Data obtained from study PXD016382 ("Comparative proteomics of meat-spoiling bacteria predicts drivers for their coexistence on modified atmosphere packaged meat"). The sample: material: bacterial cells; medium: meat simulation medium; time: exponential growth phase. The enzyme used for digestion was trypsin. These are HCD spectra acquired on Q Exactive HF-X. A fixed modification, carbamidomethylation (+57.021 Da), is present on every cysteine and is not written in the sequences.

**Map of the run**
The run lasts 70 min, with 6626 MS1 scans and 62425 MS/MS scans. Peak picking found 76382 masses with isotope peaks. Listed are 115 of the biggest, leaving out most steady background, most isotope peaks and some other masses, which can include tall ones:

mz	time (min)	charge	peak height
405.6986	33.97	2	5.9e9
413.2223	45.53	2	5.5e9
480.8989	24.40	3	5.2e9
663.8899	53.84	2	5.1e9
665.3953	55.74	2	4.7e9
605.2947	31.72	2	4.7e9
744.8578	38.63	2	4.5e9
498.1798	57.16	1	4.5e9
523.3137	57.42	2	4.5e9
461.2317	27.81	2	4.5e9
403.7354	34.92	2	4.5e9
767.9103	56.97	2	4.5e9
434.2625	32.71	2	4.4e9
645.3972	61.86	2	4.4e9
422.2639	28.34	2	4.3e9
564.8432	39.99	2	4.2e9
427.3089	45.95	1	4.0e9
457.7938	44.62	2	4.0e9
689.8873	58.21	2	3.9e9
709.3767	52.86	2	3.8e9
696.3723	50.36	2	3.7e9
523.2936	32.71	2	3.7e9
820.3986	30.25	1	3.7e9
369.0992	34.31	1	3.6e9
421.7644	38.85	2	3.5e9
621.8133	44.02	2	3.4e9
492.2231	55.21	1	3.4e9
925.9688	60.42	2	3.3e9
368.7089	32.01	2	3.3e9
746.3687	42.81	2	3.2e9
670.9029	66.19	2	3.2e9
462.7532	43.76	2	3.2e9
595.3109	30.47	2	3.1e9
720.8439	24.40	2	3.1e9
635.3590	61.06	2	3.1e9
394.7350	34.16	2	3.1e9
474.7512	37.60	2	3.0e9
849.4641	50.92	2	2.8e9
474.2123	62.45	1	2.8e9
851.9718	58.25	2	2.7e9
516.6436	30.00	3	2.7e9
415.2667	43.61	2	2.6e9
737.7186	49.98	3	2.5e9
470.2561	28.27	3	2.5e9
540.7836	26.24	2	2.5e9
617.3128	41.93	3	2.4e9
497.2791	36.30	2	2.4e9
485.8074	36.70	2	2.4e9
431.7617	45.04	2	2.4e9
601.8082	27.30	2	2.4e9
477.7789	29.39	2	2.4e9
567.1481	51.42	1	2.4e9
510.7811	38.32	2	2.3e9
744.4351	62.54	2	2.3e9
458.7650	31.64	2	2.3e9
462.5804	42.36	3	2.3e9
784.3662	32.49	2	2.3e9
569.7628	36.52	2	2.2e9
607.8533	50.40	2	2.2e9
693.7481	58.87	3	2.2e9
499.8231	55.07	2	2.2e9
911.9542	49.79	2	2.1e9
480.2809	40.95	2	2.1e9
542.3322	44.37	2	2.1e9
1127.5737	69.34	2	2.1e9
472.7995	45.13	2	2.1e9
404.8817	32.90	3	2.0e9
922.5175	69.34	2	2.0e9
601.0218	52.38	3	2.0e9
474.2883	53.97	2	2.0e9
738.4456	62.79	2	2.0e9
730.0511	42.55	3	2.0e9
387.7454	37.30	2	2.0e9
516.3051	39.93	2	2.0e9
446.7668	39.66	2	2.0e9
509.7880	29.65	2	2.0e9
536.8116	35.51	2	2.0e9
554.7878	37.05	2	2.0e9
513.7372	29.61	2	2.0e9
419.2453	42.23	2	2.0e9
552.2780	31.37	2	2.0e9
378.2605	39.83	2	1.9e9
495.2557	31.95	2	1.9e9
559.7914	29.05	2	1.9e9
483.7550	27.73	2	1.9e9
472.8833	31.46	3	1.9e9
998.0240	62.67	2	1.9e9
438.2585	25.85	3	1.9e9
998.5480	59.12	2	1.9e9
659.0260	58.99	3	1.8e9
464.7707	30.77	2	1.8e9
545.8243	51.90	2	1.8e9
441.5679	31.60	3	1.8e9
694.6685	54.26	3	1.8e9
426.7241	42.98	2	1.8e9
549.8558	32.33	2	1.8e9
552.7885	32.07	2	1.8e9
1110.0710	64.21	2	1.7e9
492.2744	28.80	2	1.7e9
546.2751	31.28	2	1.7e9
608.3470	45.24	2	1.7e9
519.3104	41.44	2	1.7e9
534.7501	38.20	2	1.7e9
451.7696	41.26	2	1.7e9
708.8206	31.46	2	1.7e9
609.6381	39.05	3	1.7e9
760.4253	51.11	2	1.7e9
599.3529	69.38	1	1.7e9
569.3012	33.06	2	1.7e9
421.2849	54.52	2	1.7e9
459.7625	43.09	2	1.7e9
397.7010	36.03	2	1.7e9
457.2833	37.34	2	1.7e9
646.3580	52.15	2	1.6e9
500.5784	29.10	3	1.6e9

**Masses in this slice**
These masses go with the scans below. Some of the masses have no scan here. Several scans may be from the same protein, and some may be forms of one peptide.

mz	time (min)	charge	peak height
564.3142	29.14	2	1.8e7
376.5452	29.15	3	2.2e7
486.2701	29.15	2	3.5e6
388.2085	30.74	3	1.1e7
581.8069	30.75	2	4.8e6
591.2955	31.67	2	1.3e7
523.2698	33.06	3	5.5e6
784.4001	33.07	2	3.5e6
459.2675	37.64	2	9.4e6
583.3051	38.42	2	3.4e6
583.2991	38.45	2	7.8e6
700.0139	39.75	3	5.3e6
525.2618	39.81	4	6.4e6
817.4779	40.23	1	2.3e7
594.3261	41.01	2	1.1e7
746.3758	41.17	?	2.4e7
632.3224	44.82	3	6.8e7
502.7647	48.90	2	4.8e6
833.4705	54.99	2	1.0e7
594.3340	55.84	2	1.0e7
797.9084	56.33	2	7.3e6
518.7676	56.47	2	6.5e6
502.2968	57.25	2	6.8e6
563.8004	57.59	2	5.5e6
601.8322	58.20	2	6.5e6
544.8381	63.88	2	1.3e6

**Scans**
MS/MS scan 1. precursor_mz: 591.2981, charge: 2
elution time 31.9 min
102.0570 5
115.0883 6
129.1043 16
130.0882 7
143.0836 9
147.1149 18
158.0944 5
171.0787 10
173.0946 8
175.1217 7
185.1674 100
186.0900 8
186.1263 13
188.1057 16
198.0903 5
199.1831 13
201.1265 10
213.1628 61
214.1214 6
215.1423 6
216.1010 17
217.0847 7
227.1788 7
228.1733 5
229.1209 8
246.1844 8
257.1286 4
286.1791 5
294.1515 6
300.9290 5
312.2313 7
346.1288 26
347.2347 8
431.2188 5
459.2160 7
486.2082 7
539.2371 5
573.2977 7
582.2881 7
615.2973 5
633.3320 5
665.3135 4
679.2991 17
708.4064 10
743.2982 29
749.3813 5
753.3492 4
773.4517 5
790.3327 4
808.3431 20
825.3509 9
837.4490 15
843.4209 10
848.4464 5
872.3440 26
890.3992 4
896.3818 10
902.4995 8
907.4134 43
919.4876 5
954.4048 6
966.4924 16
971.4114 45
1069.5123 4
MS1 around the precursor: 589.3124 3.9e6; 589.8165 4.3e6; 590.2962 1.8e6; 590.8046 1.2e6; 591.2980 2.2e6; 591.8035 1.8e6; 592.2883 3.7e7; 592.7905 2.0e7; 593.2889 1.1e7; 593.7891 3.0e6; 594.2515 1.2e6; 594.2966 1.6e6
Possible identities:
1. NTEETM(ox)ITVK - firm
From: Siderophore ABC transporter substrate-binding protein (RAK27_16225, A0AAW9K2Z2)
Assigned peaks: 147.1149 y_1 | 246.1844 y_2 | 347.2347 y_3 | 708.4064 y_6 | 837.4490 y_7 | 966.4924 y_8 | 216.1010 b_2 | 129.1043 y_1-H2O | 130.0882 y_1-NH3 | 228.1733 y_2-H2O | 773.4517 y_7-CH4SO | 902.4995 y_8-CH4SO | 198.0903 b_2-H2O | 188.1057 a_2 | 582.2881 precursor-H2O++ | 102.0570 immonium E
Further peaks fit a co-eluting peptide: VIVEGM(ox)NMM(ox)K/2 at m/z 592.29, with 213.1628 b_2 | 294.1515 y_2 | 312.2313 b_3 | 539.2371 y_4 | 743.2982 y_6 | 872.3440 y_7 | 971.4114 y_8

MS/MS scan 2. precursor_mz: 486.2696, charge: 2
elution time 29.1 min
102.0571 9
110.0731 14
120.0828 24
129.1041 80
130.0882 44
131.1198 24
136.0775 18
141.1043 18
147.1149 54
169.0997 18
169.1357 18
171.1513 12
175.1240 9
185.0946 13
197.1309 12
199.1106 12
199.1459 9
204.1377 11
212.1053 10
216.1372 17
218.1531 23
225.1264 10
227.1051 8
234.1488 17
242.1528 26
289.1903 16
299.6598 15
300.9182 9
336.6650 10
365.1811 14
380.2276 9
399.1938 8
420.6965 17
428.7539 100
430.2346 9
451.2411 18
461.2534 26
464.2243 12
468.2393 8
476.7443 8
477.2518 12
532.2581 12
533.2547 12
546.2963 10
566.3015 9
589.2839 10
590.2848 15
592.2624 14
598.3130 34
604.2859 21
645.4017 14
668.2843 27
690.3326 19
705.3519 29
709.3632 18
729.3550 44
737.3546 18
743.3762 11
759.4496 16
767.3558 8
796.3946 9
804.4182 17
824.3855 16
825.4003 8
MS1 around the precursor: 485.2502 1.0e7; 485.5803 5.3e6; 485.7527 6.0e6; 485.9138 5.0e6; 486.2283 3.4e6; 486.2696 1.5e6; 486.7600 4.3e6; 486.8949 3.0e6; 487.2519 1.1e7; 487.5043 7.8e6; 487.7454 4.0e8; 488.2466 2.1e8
Possible identities:
1. DPNLKDAAK - firm
From: ABC transporter permease (RAK27_17095, A0AAW9JXR7)
Assigned peaks: 147.1149 y_1 | 218.1531 y_2 | 289.1903 y_3 | 645.4017 y_6 | 759.4496 y_7 | 380.2276 y_7++ | 428.7539 y_8++ | 129.1041 y_1-H2O | 130.0882 y_1-NH3 | 737.3546 b_7-NH3 | 185.0946 a_2

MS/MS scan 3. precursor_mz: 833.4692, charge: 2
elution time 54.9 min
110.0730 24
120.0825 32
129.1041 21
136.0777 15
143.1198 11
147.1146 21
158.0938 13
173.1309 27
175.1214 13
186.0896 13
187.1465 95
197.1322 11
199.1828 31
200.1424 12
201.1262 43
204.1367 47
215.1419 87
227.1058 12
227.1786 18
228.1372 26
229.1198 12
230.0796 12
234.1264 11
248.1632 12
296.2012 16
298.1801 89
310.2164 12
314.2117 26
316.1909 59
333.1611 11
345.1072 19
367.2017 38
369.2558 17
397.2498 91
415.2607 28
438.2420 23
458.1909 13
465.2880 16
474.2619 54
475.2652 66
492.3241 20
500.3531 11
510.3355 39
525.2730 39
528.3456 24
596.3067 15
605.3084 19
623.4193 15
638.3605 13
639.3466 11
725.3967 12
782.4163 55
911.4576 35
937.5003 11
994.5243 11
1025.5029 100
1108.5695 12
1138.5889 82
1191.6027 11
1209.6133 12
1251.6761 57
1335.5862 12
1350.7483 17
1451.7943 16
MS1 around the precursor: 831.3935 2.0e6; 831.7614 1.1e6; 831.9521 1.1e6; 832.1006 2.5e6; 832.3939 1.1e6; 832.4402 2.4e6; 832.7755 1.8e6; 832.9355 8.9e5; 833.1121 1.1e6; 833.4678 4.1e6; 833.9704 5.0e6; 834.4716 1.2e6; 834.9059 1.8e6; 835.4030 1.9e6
Possible identities:
1. TLTVLLNEGSLSAYGK - firm
From: Siderophore ABC transporter substrate-binding protein (RAK27_16225, A0AAW9K2Z2)
Assigned peaks: 147.1146 y_1 | 204.1367 y_2 | 367.2017 y_3 | 438.2420 y_4 | 525.2730 y_5 | 638.3605 y_6 | 725.3967 y_7 | 782.4163 y_8 | 911.4576 y_9 | 1025.5029 y_10 | 1138.5889 y_11 | 1251.6761 y_12 | 1350.7483 y_13 | 1451.7943 y_14 | 215.1419 b_2 | 316.1909 b_3 | 415.2607 b_4 | 528.3456 b_5 | 129.1041 y_1-H2O | 197.1322 b_2-H2O | 298.1801 b_3-H2O | 397.2498 b_4-H2O | 510.3355 b_5-H2O | 623.4193 b_6-H2O | 187.1465 a_2 | 500.3531 a_5 | 173.1309 internal TV-CO | 199.1828 internal LL-CO | 200.1424 internal LN-CO | 201.1262 internal TV | 227.1786 internal LL | 228.1372 internal LN | 296.2012 internal LTV-H2O | 314.2117 internal LTV | 136.0777 immonium Y

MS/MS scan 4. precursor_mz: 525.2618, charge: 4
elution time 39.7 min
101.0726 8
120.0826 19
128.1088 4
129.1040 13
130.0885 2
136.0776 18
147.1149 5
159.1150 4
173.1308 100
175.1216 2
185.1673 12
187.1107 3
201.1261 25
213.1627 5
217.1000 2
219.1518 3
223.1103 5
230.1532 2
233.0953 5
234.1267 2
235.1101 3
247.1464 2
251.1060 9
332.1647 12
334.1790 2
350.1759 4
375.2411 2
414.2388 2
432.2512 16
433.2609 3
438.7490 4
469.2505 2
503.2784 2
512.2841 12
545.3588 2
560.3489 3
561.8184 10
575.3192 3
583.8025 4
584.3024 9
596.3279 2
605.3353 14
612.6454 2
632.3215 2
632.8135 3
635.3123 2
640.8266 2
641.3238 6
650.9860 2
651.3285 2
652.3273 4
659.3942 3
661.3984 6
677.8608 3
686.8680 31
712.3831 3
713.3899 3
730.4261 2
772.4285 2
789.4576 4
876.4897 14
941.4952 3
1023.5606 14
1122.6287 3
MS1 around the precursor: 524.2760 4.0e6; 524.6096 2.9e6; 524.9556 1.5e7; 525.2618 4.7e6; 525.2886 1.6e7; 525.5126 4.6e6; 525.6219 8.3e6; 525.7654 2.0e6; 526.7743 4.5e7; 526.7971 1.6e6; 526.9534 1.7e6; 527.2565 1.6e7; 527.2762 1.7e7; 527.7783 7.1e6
Possible identities:
1. FDSDKVESAGGIKEPDFEK - tentative
From: Siderophore ABC transporter substrate-binding protein (RAK27_16225, A0AAW9K2Z2), if the peptide is right
Assigned peaks: 147.1149 y_1 | 635.3123 y_5 | 612.6454 y_17+++ | 650.9860 y_18+++ | 130.0885 y_1-NH3 | 235.1101 a_2 | 120.0826 immonium F

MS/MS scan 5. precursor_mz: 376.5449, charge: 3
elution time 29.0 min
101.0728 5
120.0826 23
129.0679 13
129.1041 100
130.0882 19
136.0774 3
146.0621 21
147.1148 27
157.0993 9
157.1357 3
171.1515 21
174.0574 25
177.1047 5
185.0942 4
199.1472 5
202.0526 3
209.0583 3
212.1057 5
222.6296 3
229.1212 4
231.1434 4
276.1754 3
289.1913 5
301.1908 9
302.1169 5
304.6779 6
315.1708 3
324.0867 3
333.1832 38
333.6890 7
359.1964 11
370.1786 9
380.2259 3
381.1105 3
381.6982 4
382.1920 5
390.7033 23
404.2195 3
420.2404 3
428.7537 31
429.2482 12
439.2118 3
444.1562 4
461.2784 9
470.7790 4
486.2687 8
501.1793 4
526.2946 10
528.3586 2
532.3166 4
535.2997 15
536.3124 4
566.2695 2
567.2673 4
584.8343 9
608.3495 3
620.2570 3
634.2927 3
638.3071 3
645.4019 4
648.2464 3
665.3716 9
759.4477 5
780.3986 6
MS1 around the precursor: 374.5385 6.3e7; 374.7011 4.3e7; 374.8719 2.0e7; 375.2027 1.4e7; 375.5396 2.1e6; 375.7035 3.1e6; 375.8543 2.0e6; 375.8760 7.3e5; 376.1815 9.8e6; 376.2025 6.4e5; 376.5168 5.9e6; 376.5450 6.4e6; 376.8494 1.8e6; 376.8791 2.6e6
Relative to scan 2, this peptide measures about 156.09 Da heavier. The two peak together, so the shorter may have broken off the longer in the ion source. Shared peaks include scan 2's y_1, y_3, y_6, y_7, y_7++ and y_8++.
Possible identities:
1. GVDPNLKDAAK - firm
From: ABC transporter permease (RAK27_17095, A0AAW9JXR7)
Assigned peaks: 147.1148 y_1 | 289.1913 y_3 | 404.2195 y_4 | 532.3166 y_5 | 645.4019 y_6 | 759.4477 y_7 | 380.2259 y_7++ | 428.7537 y_8++ | 486.2687 y_9++ | 157.0993 b_2 | 130.0882 y_1-NH3 | 420.2404 y_8-NH3++ | 129.1041 a_2 | 315.1708 internal KDA

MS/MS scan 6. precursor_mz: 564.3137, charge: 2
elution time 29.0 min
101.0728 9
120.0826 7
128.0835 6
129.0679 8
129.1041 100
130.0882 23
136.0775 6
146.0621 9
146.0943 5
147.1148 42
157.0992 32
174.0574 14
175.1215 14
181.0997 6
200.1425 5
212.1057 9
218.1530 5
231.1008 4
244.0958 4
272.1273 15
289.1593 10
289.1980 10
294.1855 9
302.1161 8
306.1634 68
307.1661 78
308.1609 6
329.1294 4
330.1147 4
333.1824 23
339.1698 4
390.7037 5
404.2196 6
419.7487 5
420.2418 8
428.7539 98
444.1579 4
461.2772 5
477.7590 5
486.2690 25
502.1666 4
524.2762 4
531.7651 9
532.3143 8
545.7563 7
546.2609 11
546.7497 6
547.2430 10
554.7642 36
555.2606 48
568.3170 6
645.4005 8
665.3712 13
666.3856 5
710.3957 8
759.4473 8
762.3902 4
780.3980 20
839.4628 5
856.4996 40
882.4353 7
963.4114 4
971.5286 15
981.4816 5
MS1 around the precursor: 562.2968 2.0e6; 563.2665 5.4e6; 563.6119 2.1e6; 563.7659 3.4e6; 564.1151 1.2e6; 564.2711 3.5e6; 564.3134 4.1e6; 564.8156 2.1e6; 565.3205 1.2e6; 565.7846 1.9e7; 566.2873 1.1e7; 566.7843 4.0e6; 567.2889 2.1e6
The same neutral mass as scan 5, in a different charge state and at about the same time. Recurring here: that scan's b_2, y_1, y_4, y_5, y_6, y_7, y_8++ and y_9++.
Possible identities:
1. GVDPNLKDAAK - firm
From: ABC transporter permease (RAK27_17095, A0AAW9JXR7)
Assigned peaks: 147.1148 y_1 | 218.1530 y_2 | 404.2196 y_4 | 532.3143 y_5 | 645.4005 y_6 | 759.4473 y_7 | 856.4996 y_8 | 428.7539 y_8++ | 971.5286 y_9 | 486.2690 y_9++ | 157.0992 b_2 | 272.1273 b_3 | 130.0882 y_1-NH3 | 200.1425 y_2-H2O | 419.7487 y_8-H2O++ | 420.2418 y_8-NH3++ | 477.7590 y_9-NH3++ | 129.1041 a_2 | 212.1057 internal PN | 568.3170 internal PNLKD

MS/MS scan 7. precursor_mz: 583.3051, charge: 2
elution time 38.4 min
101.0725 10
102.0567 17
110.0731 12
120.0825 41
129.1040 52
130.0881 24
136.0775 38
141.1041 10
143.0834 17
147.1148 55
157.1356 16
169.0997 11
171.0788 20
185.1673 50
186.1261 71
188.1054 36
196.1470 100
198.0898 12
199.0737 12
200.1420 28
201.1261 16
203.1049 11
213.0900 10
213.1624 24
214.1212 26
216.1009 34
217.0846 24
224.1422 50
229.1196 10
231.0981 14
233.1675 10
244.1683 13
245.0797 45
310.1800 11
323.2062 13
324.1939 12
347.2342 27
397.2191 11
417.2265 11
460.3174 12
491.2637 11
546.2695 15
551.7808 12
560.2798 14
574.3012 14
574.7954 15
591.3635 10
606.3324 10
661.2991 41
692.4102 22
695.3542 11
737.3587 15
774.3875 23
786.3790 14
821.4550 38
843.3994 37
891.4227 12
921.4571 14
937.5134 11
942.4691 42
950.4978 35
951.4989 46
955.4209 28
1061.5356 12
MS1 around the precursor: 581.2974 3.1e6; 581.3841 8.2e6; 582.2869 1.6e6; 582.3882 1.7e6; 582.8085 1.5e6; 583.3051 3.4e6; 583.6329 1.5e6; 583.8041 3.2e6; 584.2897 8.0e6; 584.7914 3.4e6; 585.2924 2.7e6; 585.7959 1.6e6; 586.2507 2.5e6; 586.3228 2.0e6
Against scan 1, the neutral mass is about 15.99 Da lighter. Recurring here: scan 1's b_2, y_1 and y_3. Shifted by that mass: scan 1's y_6 to 692.4102, y_7 to 821.4550, y_8 to 950.4978.
Possible identities:
1. NTEETMITVK - good
From: Siderophore ABC transporter substrate-binding protein (RAK27_16225, A0AAW9K2Z2)
Assigned peaks: 147.1148 y_1 | 347.2342 y_3 | 460.3174 y_4 | 591.3635 y_5 | 692.4102 y_6 | 821.4550 y_7 | 950.4978 y_8 | 216.1009 b_2 | 129.1040 y_1-H2O | 130.0881 y_1-NH3 | 198.0898 b_2-H2O | 199.0737 b_2-NH3 | 188.1054 a_2 | 102.0567 immonium E

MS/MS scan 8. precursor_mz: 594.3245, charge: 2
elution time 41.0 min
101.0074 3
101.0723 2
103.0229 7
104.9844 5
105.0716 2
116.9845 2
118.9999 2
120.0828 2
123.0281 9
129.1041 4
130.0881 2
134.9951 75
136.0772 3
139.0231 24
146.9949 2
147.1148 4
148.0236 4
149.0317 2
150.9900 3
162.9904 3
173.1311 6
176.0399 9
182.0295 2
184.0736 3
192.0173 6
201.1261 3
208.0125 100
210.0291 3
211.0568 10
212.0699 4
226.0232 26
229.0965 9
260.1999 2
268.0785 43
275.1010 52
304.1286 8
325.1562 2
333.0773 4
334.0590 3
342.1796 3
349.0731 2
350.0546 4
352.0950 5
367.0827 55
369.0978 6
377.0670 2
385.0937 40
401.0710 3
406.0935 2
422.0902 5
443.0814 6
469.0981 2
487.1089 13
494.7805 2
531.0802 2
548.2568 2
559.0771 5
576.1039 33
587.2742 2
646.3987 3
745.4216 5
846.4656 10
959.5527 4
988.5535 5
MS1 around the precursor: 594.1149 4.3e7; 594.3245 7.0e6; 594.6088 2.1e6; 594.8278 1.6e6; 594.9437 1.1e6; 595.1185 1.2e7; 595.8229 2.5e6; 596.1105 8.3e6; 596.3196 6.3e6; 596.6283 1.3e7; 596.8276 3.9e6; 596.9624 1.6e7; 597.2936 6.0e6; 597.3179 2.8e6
Possible identities:
1. NNLTENELIK - good
From: Siderophore ABC transporter substrate-binding protein (RAK27_16225, A0AAW9K2Z2)
Assigned peaks: 147.1148 y_1 | 260.1999 y_2 | 745.4216 y_6 | 846.4656 y_7 | 959.5527 y_8 | 229.0965 b_2 | 342.1796 b_3 | 129.1041 y_1-H2O | 130.0881 y_1-NH3 | 212.0699 b_2-NH3 | 325.1562 b_3-NH3

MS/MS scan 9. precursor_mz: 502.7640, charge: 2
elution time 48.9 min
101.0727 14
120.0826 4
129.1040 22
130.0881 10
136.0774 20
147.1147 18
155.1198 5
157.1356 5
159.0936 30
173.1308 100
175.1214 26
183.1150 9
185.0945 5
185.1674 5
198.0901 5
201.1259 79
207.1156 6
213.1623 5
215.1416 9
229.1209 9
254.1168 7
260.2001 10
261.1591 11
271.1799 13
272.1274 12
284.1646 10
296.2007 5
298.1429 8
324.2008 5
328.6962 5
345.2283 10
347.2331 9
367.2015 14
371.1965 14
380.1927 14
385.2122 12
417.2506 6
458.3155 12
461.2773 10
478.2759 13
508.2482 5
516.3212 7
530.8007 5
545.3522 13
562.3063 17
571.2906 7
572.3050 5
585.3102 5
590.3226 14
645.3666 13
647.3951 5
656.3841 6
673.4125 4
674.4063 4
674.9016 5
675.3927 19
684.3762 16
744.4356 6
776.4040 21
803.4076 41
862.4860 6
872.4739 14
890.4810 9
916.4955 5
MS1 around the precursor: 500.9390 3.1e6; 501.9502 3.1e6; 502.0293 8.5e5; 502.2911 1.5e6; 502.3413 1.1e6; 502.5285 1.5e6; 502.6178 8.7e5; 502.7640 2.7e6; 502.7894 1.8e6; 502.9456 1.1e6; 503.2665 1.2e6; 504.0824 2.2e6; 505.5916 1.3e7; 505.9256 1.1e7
Possible identities:
1. DLWESINK - firm
From: Siderophore ABC transporter substrate-binding protein (RAK27_16225, A0AAW9K2Z2)
Assigned peaks: 147.1147 y_1 | 261.1591 y_2 | 461.2773 y_4 | 590.3226 y_5 | 776.4040 y_6 | 229.1209 b_2 | 129.1040 y_1-H2O | 130.0881 y_1-NH3 | 380.1927 y_6-NH3++ | 201.1259 a_2 | 159.0936 immonium W

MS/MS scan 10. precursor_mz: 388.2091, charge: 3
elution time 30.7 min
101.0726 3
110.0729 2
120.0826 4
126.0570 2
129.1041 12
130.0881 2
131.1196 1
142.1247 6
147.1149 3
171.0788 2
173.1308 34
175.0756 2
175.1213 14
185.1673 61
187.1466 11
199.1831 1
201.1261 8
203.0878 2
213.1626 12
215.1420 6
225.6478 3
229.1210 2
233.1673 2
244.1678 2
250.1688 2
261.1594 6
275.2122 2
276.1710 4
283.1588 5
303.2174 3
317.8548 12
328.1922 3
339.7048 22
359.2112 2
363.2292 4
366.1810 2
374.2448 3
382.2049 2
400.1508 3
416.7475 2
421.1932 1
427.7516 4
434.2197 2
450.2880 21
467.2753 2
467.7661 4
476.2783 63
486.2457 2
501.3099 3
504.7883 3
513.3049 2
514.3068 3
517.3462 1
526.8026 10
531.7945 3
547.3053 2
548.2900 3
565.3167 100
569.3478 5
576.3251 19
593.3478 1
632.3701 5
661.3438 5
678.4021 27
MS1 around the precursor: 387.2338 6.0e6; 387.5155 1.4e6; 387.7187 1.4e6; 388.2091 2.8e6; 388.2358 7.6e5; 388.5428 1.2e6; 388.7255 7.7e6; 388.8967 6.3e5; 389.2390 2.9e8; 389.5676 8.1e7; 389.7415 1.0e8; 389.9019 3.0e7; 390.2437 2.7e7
Possible identities:
1. QSDSLDELKK - good
From: Siderophore ABC transporter substrate-binding protein (RAK27_16225, A0AAW9K2Z2)
Assigned peaks: 147.1149 y_1 | 275.2122 y_2 | 632.3701 y_5 | 416.7475 y_7++ | 130.0881 y_1-NH3 | 250.1688 y_4-H2O++ | 400.1508 b_4-H2O | 101.0726 a_1 | 382.2049 precursor-H2O+++

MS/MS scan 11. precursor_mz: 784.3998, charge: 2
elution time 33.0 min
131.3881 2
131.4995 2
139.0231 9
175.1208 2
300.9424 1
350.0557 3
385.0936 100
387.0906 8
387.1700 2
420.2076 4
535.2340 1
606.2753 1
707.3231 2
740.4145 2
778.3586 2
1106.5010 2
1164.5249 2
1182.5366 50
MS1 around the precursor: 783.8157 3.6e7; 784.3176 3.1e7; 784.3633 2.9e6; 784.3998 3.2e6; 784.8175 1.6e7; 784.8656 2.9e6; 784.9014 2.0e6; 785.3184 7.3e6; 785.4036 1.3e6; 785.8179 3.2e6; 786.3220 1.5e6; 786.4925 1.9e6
Possible identities:
1. DVNGDVEVPKNPER - tentative
From: Siderophore ABC transporter substrate-binding protein (RAK27_16225, A0AAW9K2Z2), if the peptide is right
Assigned peaks: 175.1208 y_1 | 740.4145 y_6

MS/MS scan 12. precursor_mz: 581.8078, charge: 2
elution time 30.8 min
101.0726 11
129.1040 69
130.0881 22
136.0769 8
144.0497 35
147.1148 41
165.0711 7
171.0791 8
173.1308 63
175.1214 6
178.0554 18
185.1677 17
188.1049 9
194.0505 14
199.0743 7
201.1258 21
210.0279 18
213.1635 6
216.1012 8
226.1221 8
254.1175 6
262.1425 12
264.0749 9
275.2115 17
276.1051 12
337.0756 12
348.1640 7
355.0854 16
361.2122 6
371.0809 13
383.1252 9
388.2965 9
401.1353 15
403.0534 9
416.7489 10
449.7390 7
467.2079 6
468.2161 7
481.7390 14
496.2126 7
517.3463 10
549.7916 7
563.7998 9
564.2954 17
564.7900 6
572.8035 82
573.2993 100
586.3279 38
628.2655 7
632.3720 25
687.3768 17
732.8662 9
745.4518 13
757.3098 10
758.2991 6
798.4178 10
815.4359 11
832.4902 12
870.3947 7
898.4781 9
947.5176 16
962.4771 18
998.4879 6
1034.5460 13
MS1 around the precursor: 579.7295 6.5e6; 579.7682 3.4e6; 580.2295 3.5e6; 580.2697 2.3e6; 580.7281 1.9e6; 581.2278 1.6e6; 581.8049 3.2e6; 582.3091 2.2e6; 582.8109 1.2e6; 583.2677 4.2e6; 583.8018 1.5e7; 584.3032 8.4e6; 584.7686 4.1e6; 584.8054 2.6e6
The same neutral mass as scan 10, in a different charge state and at about the same time. The peaks in common include scan 10's y_1, y_2, y_5 and y_7++.
Possible identities:
1. QSDSLDELKK - firm
From: Siderophore ABC transporter substrate-binding protein (RAK27_16225, A0AAW9K2Z2)
Assigned peaks: 147.1148 y_1 | 275.2115 y_2 | 388.2965 y_3 | 517.3463 y_4 | 632.3720 y_5 | 745.4518 y_6 | 832.4902 y_7 | 416.7489 y_7++ | 947.5176 y_8 | 1034.5460 y_9 | 216.1012 b_2 | 129.1040 y_1-H2O | 130.0881 y_1-NH3 | 199.0743 b_2-NH3 | 401.1353 b_4-NH3 | 628.2655 b_6-H2O | 757.3098 b_7-H2O | 758.2991 b_7-NH3 | 870.3947 b_8-H2O | 998.4879 b_9-H2O | 101.0726 a_1 | 188.1049 a_2 | 572.8035 precursor-H2O++ | 573.2993 precursor-NH3++ | 173.1308 internal SL-CO | 201.1258 internal SL

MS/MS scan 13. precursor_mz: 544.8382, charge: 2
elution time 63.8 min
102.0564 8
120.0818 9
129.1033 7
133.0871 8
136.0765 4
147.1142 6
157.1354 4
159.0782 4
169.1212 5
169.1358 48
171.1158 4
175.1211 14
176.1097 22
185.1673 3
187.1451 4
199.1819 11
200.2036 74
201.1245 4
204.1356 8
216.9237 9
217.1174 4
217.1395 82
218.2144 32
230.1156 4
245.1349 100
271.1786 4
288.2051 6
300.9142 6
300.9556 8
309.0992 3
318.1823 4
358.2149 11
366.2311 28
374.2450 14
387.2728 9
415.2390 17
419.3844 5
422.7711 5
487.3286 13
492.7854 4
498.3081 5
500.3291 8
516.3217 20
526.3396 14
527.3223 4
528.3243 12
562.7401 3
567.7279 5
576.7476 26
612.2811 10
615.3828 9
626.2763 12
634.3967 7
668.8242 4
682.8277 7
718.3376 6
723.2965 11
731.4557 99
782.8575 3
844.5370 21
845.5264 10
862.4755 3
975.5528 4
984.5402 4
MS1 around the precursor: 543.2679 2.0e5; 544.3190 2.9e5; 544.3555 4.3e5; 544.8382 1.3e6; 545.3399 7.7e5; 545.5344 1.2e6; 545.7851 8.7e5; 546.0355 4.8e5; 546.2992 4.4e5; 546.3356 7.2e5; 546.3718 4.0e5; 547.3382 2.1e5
Possible identities:
1. LMIPFLGIGK - firm
From: ABC transporter permease (RAK27_17095, A0AAW9JXR7)
Assigned peaks: 147.1142 y_1 | 204.1356 y_2 | 374.2450 y_4 | 487.3286 y_5 | 634.3967 y_6 | 731.4557 y_7 | 366.2311 y_7++ | 844.5370 y_8 | 422.7711 y_8++ | 245.1349 b_2 | 358.2149 b_3 | 129.1033 y_1-H2O | 217.1395 a_2 | 171.1158 internal LG | 318.1823 internal FLG | 415.2390 internal PFLG | 528.3243 internal PFLGI | 120.0818 immonium F

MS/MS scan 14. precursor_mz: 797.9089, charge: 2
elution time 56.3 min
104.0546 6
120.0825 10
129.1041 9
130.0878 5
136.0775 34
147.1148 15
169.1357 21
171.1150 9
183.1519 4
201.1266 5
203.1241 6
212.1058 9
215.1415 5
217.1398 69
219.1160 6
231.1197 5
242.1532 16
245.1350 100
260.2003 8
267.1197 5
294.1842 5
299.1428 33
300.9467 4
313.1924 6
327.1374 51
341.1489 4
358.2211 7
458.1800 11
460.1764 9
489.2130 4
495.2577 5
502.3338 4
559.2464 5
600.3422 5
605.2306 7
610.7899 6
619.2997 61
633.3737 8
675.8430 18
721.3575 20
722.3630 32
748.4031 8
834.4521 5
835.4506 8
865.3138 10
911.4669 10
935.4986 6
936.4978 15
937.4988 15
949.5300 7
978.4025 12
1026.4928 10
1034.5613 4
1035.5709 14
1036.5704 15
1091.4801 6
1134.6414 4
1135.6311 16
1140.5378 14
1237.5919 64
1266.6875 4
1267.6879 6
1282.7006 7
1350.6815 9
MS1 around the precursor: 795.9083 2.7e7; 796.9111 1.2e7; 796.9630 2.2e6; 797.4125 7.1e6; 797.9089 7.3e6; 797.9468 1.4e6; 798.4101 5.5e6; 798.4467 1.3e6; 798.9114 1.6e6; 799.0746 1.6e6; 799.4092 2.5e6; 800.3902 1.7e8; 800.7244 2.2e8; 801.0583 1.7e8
Possible identities:
1. IMLPNDYDMEIIK - firm
From: DUF4865 family protein (RAK27_02140, A0AAW9K211)
Assigned peaks: 147.1148 y_1 | 260.2003 y_2 | 502.3338 y_4 | 633.3737 y_5 | 748.4031 y_6 | 911.4669 y_7 | 1026.4928 y_8 | 1140.5378 y_9 | 1237.5919 y_10 | 619.2997 y_10++ | 1350.6815 y_11 | 675.8430 y_11++ | 245.1350 b_2 | 358.2211 b_3 | 129.1041 y_1-H2O | 130.0878 y_1-NH3 | 610.7899 y_10-NH3++ | 217.1398 a_2 | 212.1058 internal PN | 605.2306 internal PNDYD | 104.0546 immonium M | 136.0775 immonium Y

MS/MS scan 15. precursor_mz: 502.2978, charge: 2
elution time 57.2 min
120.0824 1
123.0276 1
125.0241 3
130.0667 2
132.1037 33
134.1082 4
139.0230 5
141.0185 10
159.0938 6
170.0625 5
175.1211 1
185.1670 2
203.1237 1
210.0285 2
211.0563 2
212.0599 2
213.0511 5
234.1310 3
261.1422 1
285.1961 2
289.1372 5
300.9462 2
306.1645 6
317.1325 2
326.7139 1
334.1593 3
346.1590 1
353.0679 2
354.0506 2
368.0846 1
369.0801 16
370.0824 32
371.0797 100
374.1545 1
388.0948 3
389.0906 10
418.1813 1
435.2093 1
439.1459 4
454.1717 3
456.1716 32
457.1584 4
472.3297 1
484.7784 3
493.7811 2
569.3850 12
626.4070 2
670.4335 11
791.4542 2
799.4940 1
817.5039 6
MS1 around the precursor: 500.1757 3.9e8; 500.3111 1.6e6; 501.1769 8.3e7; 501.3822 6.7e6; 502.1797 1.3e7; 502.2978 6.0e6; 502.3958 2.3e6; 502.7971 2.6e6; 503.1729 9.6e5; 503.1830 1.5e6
Possible identities:
1. WFTPLALR - good
From: ABC transporter permease (RAK27_17095, A0AAW9JXR7)
Assigned peaks: 175.1211 y_1 | 472.3297 y_4 | 569.3850 y_5 | 285.1961 y_5++ | 670.4335 y_6 | 817.5039 y_7 | 334.1593 b_2 | 435.2093 b_3 | 326.7139 y_6-H2O++ | 799.4940 y_7-H2O | 306.1645 a_2 | 493.7811 precursor-NH3++ | 120.0824 immonium F | 159.0938 immonium W

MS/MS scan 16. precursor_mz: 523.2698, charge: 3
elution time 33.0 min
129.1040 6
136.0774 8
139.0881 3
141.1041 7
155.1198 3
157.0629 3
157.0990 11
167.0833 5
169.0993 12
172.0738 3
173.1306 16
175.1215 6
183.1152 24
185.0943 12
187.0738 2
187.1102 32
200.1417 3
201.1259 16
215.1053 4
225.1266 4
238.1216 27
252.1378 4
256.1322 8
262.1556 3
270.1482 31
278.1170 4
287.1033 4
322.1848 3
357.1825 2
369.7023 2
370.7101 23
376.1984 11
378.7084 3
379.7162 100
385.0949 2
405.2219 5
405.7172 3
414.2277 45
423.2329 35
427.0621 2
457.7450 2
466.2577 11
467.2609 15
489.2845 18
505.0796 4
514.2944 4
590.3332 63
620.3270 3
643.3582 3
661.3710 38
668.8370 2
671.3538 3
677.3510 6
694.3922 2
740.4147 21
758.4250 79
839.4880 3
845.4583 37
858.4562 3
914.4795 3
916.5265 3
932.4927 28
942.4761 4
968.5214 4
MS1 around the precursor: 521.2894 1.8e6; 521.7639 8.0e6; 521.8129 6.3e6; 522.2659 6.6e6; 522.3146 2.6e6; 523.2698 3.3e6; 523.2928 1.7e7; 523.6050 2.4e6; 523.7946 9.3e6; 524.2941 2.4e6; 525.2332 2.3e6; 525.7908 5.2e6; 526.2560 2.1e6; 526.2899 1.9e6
Possible identities:
1. DVNGDVEVPKNPER - good
From: Siderophore ABC transporter substrate-binding protein (RAK27_16225, A0AAW9K2Z2)
Assigned peaks: 175.1215 y_1 | 643.3582 y_5 | 322.1848 y_5++ | 740.4147 y_6 | 370.7101 y_6++ | 839.4880 y_7 | 968.5214 y_8 | 620.3270 y_11++ | 677.3510 y_12++ | 215.1053 b_2 | 668.8370 y_12-NH3++ | 187.1102 a_2
Further peaks fit a co-eluting peptide: LSSPATLNSR/2 at m/z 523.29, with 201.1259 b_2 | 262.1556 y_2 | 376.1984 y_3 | 489.2845 y_4 | 590.3332 y_5 | 661.3710 y_6 | 758.4250 y_7 | 845.4583 y_8 | 932.4927 y_9

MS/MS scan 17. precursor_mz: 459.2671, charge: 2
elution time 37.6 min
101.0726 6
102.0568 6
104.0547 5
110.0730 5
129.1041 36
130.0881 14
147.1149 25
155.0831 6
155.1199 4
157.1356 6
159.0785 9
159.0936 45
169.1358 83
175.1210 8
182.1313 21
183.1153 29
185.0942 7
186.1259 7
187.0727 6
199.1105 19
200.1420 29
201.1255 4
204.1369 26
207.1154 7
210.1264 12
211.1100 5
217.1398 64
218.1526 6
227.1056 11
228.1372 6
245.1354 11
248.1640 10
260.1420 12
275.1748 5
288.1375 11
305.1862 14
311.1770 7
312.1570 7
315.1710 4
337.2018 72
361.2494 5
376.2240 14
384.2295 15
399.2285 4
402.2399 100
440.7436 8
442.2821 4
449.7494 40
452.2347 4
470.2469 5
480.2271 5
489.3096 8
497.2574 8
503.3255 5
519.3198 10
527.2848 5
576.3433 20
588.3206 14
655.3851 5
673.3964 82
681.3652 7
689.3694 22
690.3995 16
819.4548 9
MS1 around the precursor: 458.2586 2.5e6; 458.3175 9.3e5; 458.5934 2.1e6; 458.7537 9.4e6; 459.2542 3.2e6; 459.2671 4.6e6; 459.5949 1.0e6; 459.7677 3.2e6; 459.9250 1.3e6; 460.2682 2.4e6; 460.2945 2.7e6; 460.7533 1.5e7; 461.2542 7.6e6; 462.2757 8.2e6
Possible identities:
1. LMPSITQK - firm
From: Winged helix-turn-helix transcriptional regulator (RAK27_12595, A0AAW9K5L3)
Assigned peaks: 147.1149 y_1 | 275.1748 y_2 | 376.2240 y_3 | 489.3096 y_4 | 576.3433 y_5 | 673.3964 y_6 | 337.2018 y_6++ | 245.1354 b_2 | 129.1041 y_1-H2O | 130.0881 y_1-NH3 | 655.3851 y_6-H2O | 217.1398 a_2 | 399.2285 internal PSIT | 101.0726 immonium Q | 104.0547 immonium M
Further peaks fit a co-eluting peptide: QVTWPTGK/2 at m/z 458.75, with 204.1369 y_2 | 228.1372 b_2 | 305.1862 y_3 | 402.2399 y_4 | 588.3206 y_5 | 689.3694 y_6

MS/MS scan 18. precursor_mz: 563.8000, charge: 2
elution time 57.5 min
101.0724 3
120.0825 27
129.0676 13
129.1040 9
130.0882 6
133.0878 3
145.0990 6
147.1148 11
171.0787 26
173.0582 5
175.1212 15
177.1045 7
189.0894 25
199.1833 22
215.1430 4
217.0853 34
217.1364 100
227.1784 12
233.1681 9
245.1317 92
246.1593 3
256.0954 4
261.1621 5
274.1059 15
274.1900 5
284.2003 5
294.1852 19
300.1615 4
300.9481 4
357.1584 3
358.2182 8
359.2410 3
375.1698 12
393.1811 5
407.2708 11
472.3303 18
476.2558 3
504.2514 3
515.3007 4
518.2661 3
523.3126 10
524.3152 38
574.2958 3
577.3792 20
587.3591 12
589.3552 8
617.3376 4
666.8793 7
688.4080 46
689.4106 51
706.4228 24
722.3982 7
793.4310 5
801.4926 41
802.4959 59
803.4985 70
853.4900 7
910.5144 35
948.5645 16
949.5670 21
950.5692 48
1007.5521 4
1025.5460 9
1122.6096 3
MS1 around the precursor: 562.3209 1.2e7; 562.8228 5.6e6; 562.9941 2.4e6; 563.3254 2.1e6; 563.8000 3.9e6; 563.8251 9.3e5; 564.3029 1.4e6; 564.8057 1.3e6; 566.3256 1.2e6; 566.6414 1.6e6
Possible identities:
1. TDGFEGLLFK - firm
From: DUF4865 family protein (RAK27_02140, A0AAW9K211)
Assigned peaks: 147.1148 y_1 | 294.1852 y_2 | 407.2708 y_3 | 577.3792 y_5 | 706.4228 y_6 | 853.4900 y_7 | 910.5144 y_8 | 1025.5460 y_9 | 217.0853 b_2 | 274.1059 b_3 | 129.1040 y_1-H2O | 130.0882 y_1-NH3 | 688.4080 y_6-H2O | 256.0954 b_3-H2O | 189.0894 a_2 | 284.2003 internal GLL | 300.1615 internal EGL | 120.0825 immonium F

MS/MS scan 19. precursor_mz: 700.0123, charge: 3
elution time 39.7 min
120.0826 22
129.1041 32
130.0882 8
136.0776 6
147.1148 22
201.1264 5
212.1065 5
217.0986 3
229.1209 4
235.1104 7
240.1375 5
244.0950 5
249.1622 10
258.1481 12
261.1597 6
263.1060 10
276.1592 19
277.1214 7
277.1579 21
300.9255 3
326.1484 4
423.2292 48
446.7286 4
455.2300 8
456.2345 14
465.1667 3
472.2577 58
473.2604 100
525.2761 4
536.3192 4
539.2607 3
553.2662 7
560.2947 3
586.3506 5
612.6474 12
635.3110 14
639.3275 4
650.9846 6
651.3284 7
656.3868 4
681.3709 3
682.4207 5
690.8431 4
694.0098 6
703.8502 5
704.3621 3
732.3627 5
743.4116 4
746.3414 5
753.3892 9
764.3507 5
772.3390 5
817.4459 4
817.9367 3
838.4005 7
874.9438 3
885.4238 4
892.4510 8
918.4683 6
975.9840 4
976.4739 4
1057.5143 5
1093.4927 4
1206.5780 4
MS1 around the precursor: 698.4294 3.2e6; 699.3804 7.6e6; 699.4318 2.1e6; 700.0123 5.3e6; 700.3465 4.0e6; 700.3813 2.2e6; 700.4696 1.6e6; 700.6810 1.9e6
Possible identities:
1. FDSDKVESAGGIKEPDFEK - firm
From: Siderophore ABC transporter substrate-binding protein (RAK27_16225, A0AAW9K2Z2)
Assigned peaks: 147.1148 y_1 | 276.1592 y_2 | 423.2292 y_3 | 635.3110 y_5 | 764.3507 y_6 | 892.4510 y_7 | 446.7286 y_7++ | 560.2947 y_10++ | 639.3275 y_12++ | 703.8502 y_13++ | 753.3892 y_14++ | 874.9438 y_16++ | 918.4683 y_17++ | 612.6474 y_17+++ | 975.9840 y_18++ | 650.9846 y_18+++ | 263.1060 b_2 | 465.1667 b_4 | 1093.4927 b_11 | 1206.5780 b_12 | 732.3627 b_14++ | 838.4005 b_16++ | 976.4739 b_18++ | 129.1041 y_1-H2O | 130.0882 y_1-NH3 | 258.1481 y_2-H2O | 746.3414 y_6-H2O | 235.1104 a_2 | 694.0098 precursor-H2O+++ | 120.0826 immonium F
Further peaks fit a co-eluting peptide: DAGVTAIGYETM(ox)R/2 at m/z 700.34, with 244.0950 b_3 | 772.3390 y_6 | 885.4238 y_7 | 1057.5143 y_9

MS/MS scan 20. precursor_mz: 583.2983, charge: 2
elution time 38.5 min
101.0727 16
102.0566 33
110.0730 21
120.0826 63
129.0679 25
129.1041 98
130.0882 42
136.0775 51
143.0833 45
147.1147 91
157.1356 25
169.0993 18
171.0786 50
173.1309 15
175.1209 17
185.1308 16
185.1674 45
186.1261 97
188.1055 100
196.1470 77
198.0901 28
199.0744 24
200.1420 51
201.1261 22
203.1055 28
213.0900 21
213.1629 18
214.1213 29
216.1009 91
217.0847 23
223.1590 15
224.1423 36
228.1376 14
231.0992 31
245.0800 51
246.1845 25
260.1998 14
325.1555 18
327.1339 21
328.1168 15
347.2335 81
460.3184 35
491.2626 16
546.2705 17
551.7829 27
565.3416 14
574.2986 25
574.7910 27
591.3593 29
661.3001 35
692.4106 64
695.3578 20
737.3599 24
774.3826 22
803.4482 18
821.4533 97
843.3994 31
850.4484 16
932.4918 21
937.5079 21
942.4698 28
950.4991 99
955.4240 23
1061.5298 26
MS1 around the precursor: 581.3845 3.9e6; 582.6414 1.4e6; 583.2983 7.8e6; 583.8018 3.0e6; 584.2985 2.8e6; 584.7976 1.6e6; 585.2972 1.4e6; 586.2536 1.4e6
The same precursor as scan 7 and at about the same time. Recurring here: that scan's b_2, y_1, y_3, y_4, y_5, y_6, y_7 and y_8.
Possible identities:
1. NTEETMITVK - firm
From: Siderophore ABC transporter substrate-binding protein (RAK27_16225, A0AAW9K2Z2)
Assigned peaks: 147.1147 y_1 | 246.1845 y_2 | 347.2335 y_3 | 460.3184 y_4 | 591.3593 y_5 | 692.4106 y_6 | 821.4533 y_7 | 950.4991 y_8 | 216.1009 b_2 | 129.1041 y_1-H2O | 130.0882 y_1-NH3 | 803.4482 y_7-H2O | 932.4918 y_8-H2O | 198.0901 b_2-H2O | 199.0744 b_2-NH3 | 327.1339 b_3-H2O | 328.1168 b_3-NH3 | 188.1055 a_2 | 574.2986 precursor-H2O++ | 574.7910 precursor-NH3++ | 102.0566 immonium E

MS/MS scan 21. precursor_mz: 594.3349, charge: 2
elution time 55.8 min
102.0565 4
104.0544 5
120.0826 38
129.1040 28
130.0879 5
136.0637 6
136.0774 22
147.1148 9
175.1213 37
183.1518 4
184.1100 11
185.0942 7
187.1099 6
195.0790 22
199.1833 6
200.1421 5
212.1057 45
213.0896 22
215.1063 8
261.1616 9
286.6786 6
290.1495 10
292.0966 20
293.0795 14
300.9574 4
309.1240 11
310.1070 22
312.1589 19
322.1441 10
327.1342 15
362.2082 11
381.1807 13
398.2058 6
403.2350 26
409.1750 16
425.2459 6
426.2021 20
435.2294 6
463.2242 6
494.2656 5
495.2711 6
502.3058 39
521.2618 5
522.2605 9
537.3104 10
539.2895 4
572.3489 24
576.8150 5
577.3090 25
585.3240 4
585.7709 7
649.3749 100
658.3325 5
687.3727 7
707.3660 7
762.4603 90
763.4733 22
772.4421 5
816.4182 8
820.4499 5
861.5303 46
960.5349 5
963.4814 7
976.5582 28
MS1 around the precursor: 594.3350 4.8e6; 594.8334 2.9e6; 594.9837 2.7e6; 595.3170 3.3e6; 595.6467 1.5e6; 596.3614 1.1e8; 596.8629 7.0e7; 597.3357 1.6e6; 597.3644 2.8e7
Possible identities:
1. NPDVLFVIDR - firm
From: Siderophore ABC transporter substrate-binding protein (RAK27_16225, A0AAW9K2Z2)
Assigned peaks: 175.1213 y_1 | 290.1495 y_2 | 403.2350 y_3 | 502.3058 y_4 | 649.3749 y_5 | 762.4603 y_6 | 861.5303 y_7 | 976.5582 y_8 | 537.3104 y_9++ | 212.1057 b_2 | 327.1342 b_3 | 426.2021 b_4 | 539.2895 b_5 | 195.0790 b_2-NH3 | 309.1240 b_3-H2O | 310.1070 b_3-NH3 | 409.1750 b_4-NH3 | 522.2605 b_5-NH3 | 184.1100 a_2 | 398.2058 a_4 | 585.3240 precursor-H2O++ | 185.0942 internal PD-CO | 187.1099 internal DV-CO | 213.0896 internal PD | 215.1063 internal DV | 312.1589 internal PDV | 425.2459 internal PDVL | 120.0826 immonium F
Further peaks fit a co-eluting peptide: TKFGLCLFEDPITNK/3 at m/z 594.98, with 147.1148 y_1 | 261.1616 y_2 | 362.2082 y_3 | 572.3489 y_5 | 687.3727 y_6 | 707.3660 b_6 | 816.4182 y_7 | 820.4499 b_7

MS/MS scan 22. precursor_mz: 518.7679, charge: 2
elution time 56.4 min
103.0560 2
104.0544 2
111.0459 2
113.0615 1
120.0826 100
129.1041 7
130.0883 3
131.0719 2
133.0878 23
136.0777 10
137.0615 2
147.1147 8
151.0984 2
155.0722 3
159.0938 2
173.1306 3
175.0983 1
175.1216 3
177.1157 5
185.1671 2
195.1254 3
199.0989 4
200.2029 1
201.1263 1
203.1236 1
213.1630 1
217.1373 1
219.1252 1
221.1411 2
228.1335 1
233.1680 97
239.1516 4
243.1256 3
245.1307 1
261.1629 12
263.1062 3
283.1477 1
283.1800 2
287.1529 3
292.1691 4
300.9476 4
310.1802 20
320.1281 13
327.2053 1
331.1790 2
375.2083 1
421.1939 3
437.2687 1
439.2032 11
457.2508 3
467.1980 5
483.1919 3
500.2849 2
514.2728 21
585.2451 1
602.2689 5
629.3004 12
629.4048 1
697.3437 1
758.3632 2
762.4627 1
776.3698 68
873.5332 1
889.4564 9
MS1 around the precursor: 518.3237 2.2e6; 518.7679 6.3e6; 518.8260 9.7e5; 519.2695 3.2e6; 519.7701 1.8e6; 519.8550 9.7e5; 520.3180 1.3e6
Possible identities:
1. FIFDGFYK - firm
From: DUF4865 family protein (RAK27_02140, A0AAW9K211)
Assigned peaks: 147.1147 y_1 | 310.1802 y_2 | 457.2508 y_3 | 514.2728 y_4 | 629.3004 y_5 | 776.3698 y_6 | 889.4564 y_7 | 261.1629 b_2 | 129.1041 y_1-H2O | 130.0883 y_1-NH3 | 292.1691 y_2-H2O | 758.3632 y_6-H2O | 233.1680 a_2 | 263.1062 internal FD | 320.1281 internal FDG | 467.1980 internal FDGF | 483.1919 internal DGFY | 120.0826 immonium F | 136.0777 immonium Y

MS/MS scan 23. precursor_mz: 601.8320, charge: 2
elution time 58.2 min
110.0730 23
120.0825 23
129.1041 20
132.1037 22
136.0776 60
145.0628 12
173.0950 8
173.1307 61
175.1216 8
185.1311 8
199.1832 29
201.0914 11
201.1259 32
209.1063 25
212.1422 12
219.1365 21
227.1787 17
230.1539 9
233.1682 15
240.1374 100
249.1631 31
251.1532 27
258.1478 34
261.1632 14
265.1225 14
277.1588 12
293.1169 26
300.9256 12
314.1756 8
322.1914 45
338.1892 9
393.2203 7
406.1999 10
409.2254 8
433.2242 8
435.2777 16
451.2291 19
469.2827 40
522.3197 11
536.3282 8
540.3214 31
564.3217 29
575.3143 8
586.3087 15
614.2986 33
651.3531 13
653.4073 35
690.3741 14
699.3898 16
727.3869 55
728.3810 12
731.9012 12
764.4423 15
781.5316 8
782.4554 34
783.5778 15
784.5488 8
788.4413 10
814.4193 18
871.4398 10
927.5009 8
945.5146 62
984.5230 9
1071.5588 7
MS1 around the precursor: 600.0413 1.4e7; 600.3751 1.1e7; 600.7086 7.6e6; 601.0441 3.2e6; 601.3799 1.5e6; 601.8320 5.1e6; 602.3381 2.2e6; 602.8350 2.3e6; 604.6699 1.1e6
Possible identities:
1. GSIYEIAHLSL - firm
From: DUF4865 family protein (RAK27_02140, A0AAW9K211)
Assigned peaks: 132.1037 y_1 | 219.1365 y_2 | 469.2827 y_4 | 540.3214 y_5 | 653.4073 y_6 | 782.4554 y_7 | 945.5146 y_8 | 145.0628 b_2 | 258.1478 b_3 | 871.4398 b_8 | 984.5230 b_9 | 1071.5588 b_10 | 201.1259 y_2-H2O | 764.4423 y_7-H2O | 927.5009 y_8-H2O | 240.1374 b_3-H2O | 230.1539 a_3 | 185.1311 internal IA | 209.1063 internal AH | 249.1631 internal IY-CO | 251.1532 internal HL | 265.1225 internal YE-CO | 277.1588 internal IY | 293.1169 internal YE | 314.1756 internal EIA | 322.1914 internal IAH | 338.1892 internal HLS | 406.1999 internal IYE | 409.2254 internal AHLS | 435.2777 internal IAHL | 110.0730 immonium H | 136.0776 immonium Y

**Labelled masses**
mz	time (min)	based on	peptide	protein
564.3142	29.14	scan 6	GVDPNLKDAAK	ABC transporter permease (A0AAW9JXR7)
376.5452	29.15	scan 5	GVDPNLKDAAK	ABC transporter permease (A0AAW9JXR7)
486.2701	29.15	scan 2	DPNLKDAAK	ABC transporter permease (A0AAW9JXR7)
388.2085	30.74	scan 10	QSDSLDELKK	Siderophore ABC transporter substrate-binding protein (A0AAW9K2Z2)
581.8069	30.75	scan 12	QSDSLDELKK	Siderophore ABC transporter substrate-binding protein (A0AAW9K2Z2)
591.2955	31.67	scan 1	NTEETM(ox)ITVK	Siderophore ABC transporter substrate-binding protein (A0AAW9K2Z2)
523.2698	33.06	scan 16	DVNGDVEVPKNPER	Siderophore ABC transporter substrate-binding protein (A0AAW9K2Z2)
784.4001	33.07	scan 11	DVNGDVEVPKNPER (uncertain)	Siderophore ABC transporter substrate-binding protein (A0AAW9K2Z2), if the peptide is right
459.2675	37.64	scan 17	LMPSITQK	Winged helix-turn-helix transcriptional regulator (A0AAW9K5L3)
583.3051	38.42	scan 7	NTEETMITVK	Siderophore ABC transporter substrate-binding protein (A0AAW9K2Z2)
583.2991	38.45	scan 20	NTEETMITVK	Siderophore ABC transporter substrate-binding protein (A0AAW9K2Z2)
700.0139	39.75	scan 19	FDSDKVESAGGIKEPDFEK	Siderophore ABC transporter substrate-binding protein (A0AAW9K2Z2)
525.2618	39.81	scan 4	FDSDKVESAGGIKEPDFEK (uncertain)	Siderophore ABC transporter substrate-binding protein (A0AAW9K2Z2), if the peptide is right
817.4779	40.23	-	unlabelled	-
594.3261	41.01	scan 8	NNLTENELIK	Siderophore ABC transporter substrate-binding protein (A0AAW9K2Z2)
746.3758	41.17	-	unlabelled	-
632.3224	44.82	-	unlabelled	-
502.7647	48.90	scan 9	DLWESINK	Siderophore ABC transporter substrate-binding protein (A0AAW9K2Z2)
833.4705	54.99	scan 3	TLTVLLNEGSLSAYGK	Siderophore ABC transporter substrate-binding protein (A0AAW9K2Z2)
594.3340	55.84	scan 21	NPDVLFVIDR	Siderophore ABC transporter substrate-binding protein (A0AAW9K2Z2)
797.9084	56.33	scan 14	IMLPNDYDMEIIK	DUF4865 family protein (A0AAW9K211)
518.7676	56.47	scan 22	FIFDGFYK	DUF4865 family protein (A0AAW9K211)
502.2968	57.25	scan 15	WFTPLALR	ABC transporter permease (A0AAW9JXR7)
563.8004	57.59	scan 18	TDGFEGLLFK	DUF4865 family protein (A0AAW9K211)
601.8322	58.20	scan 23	GSIYEIAHLSL	DUF4865 family protein (A0AAW9K211)
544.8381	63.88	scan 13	LMIPFLGIGK	ABC transporter permease (A0AAW9JXR7)

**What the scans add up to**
- Scans 1, 3, 7, 8, 9, 10, 12, 16, 19, 20 and 21: 8 peptides of Siderophore ABC transporter substrate-binding protein (RAK27_16225, A0AAW9K2Z2). These scans cover residues 37-60, 96-114, 129-138, 151-158, 198-213, 251-260 and 271-280 of its 320 residues. Scans 4 and 11 may belong here too.
- Scans 2, 5, 6, 13 and 15: 4 peptides of ABC transporter permease (RAK27_17095, A0AAW9JXR7). These scans cover residues 69-78, 103-113 and 201-208 of its 211 residues.
- Scans 14, 18, 22 and 23: 4 peptides of DUF4865 family protein (RAK27_02140, A0AAW9K211). These scans cover residues 8-20, 30-39, 67-74 and 161-171 of its 171 residues.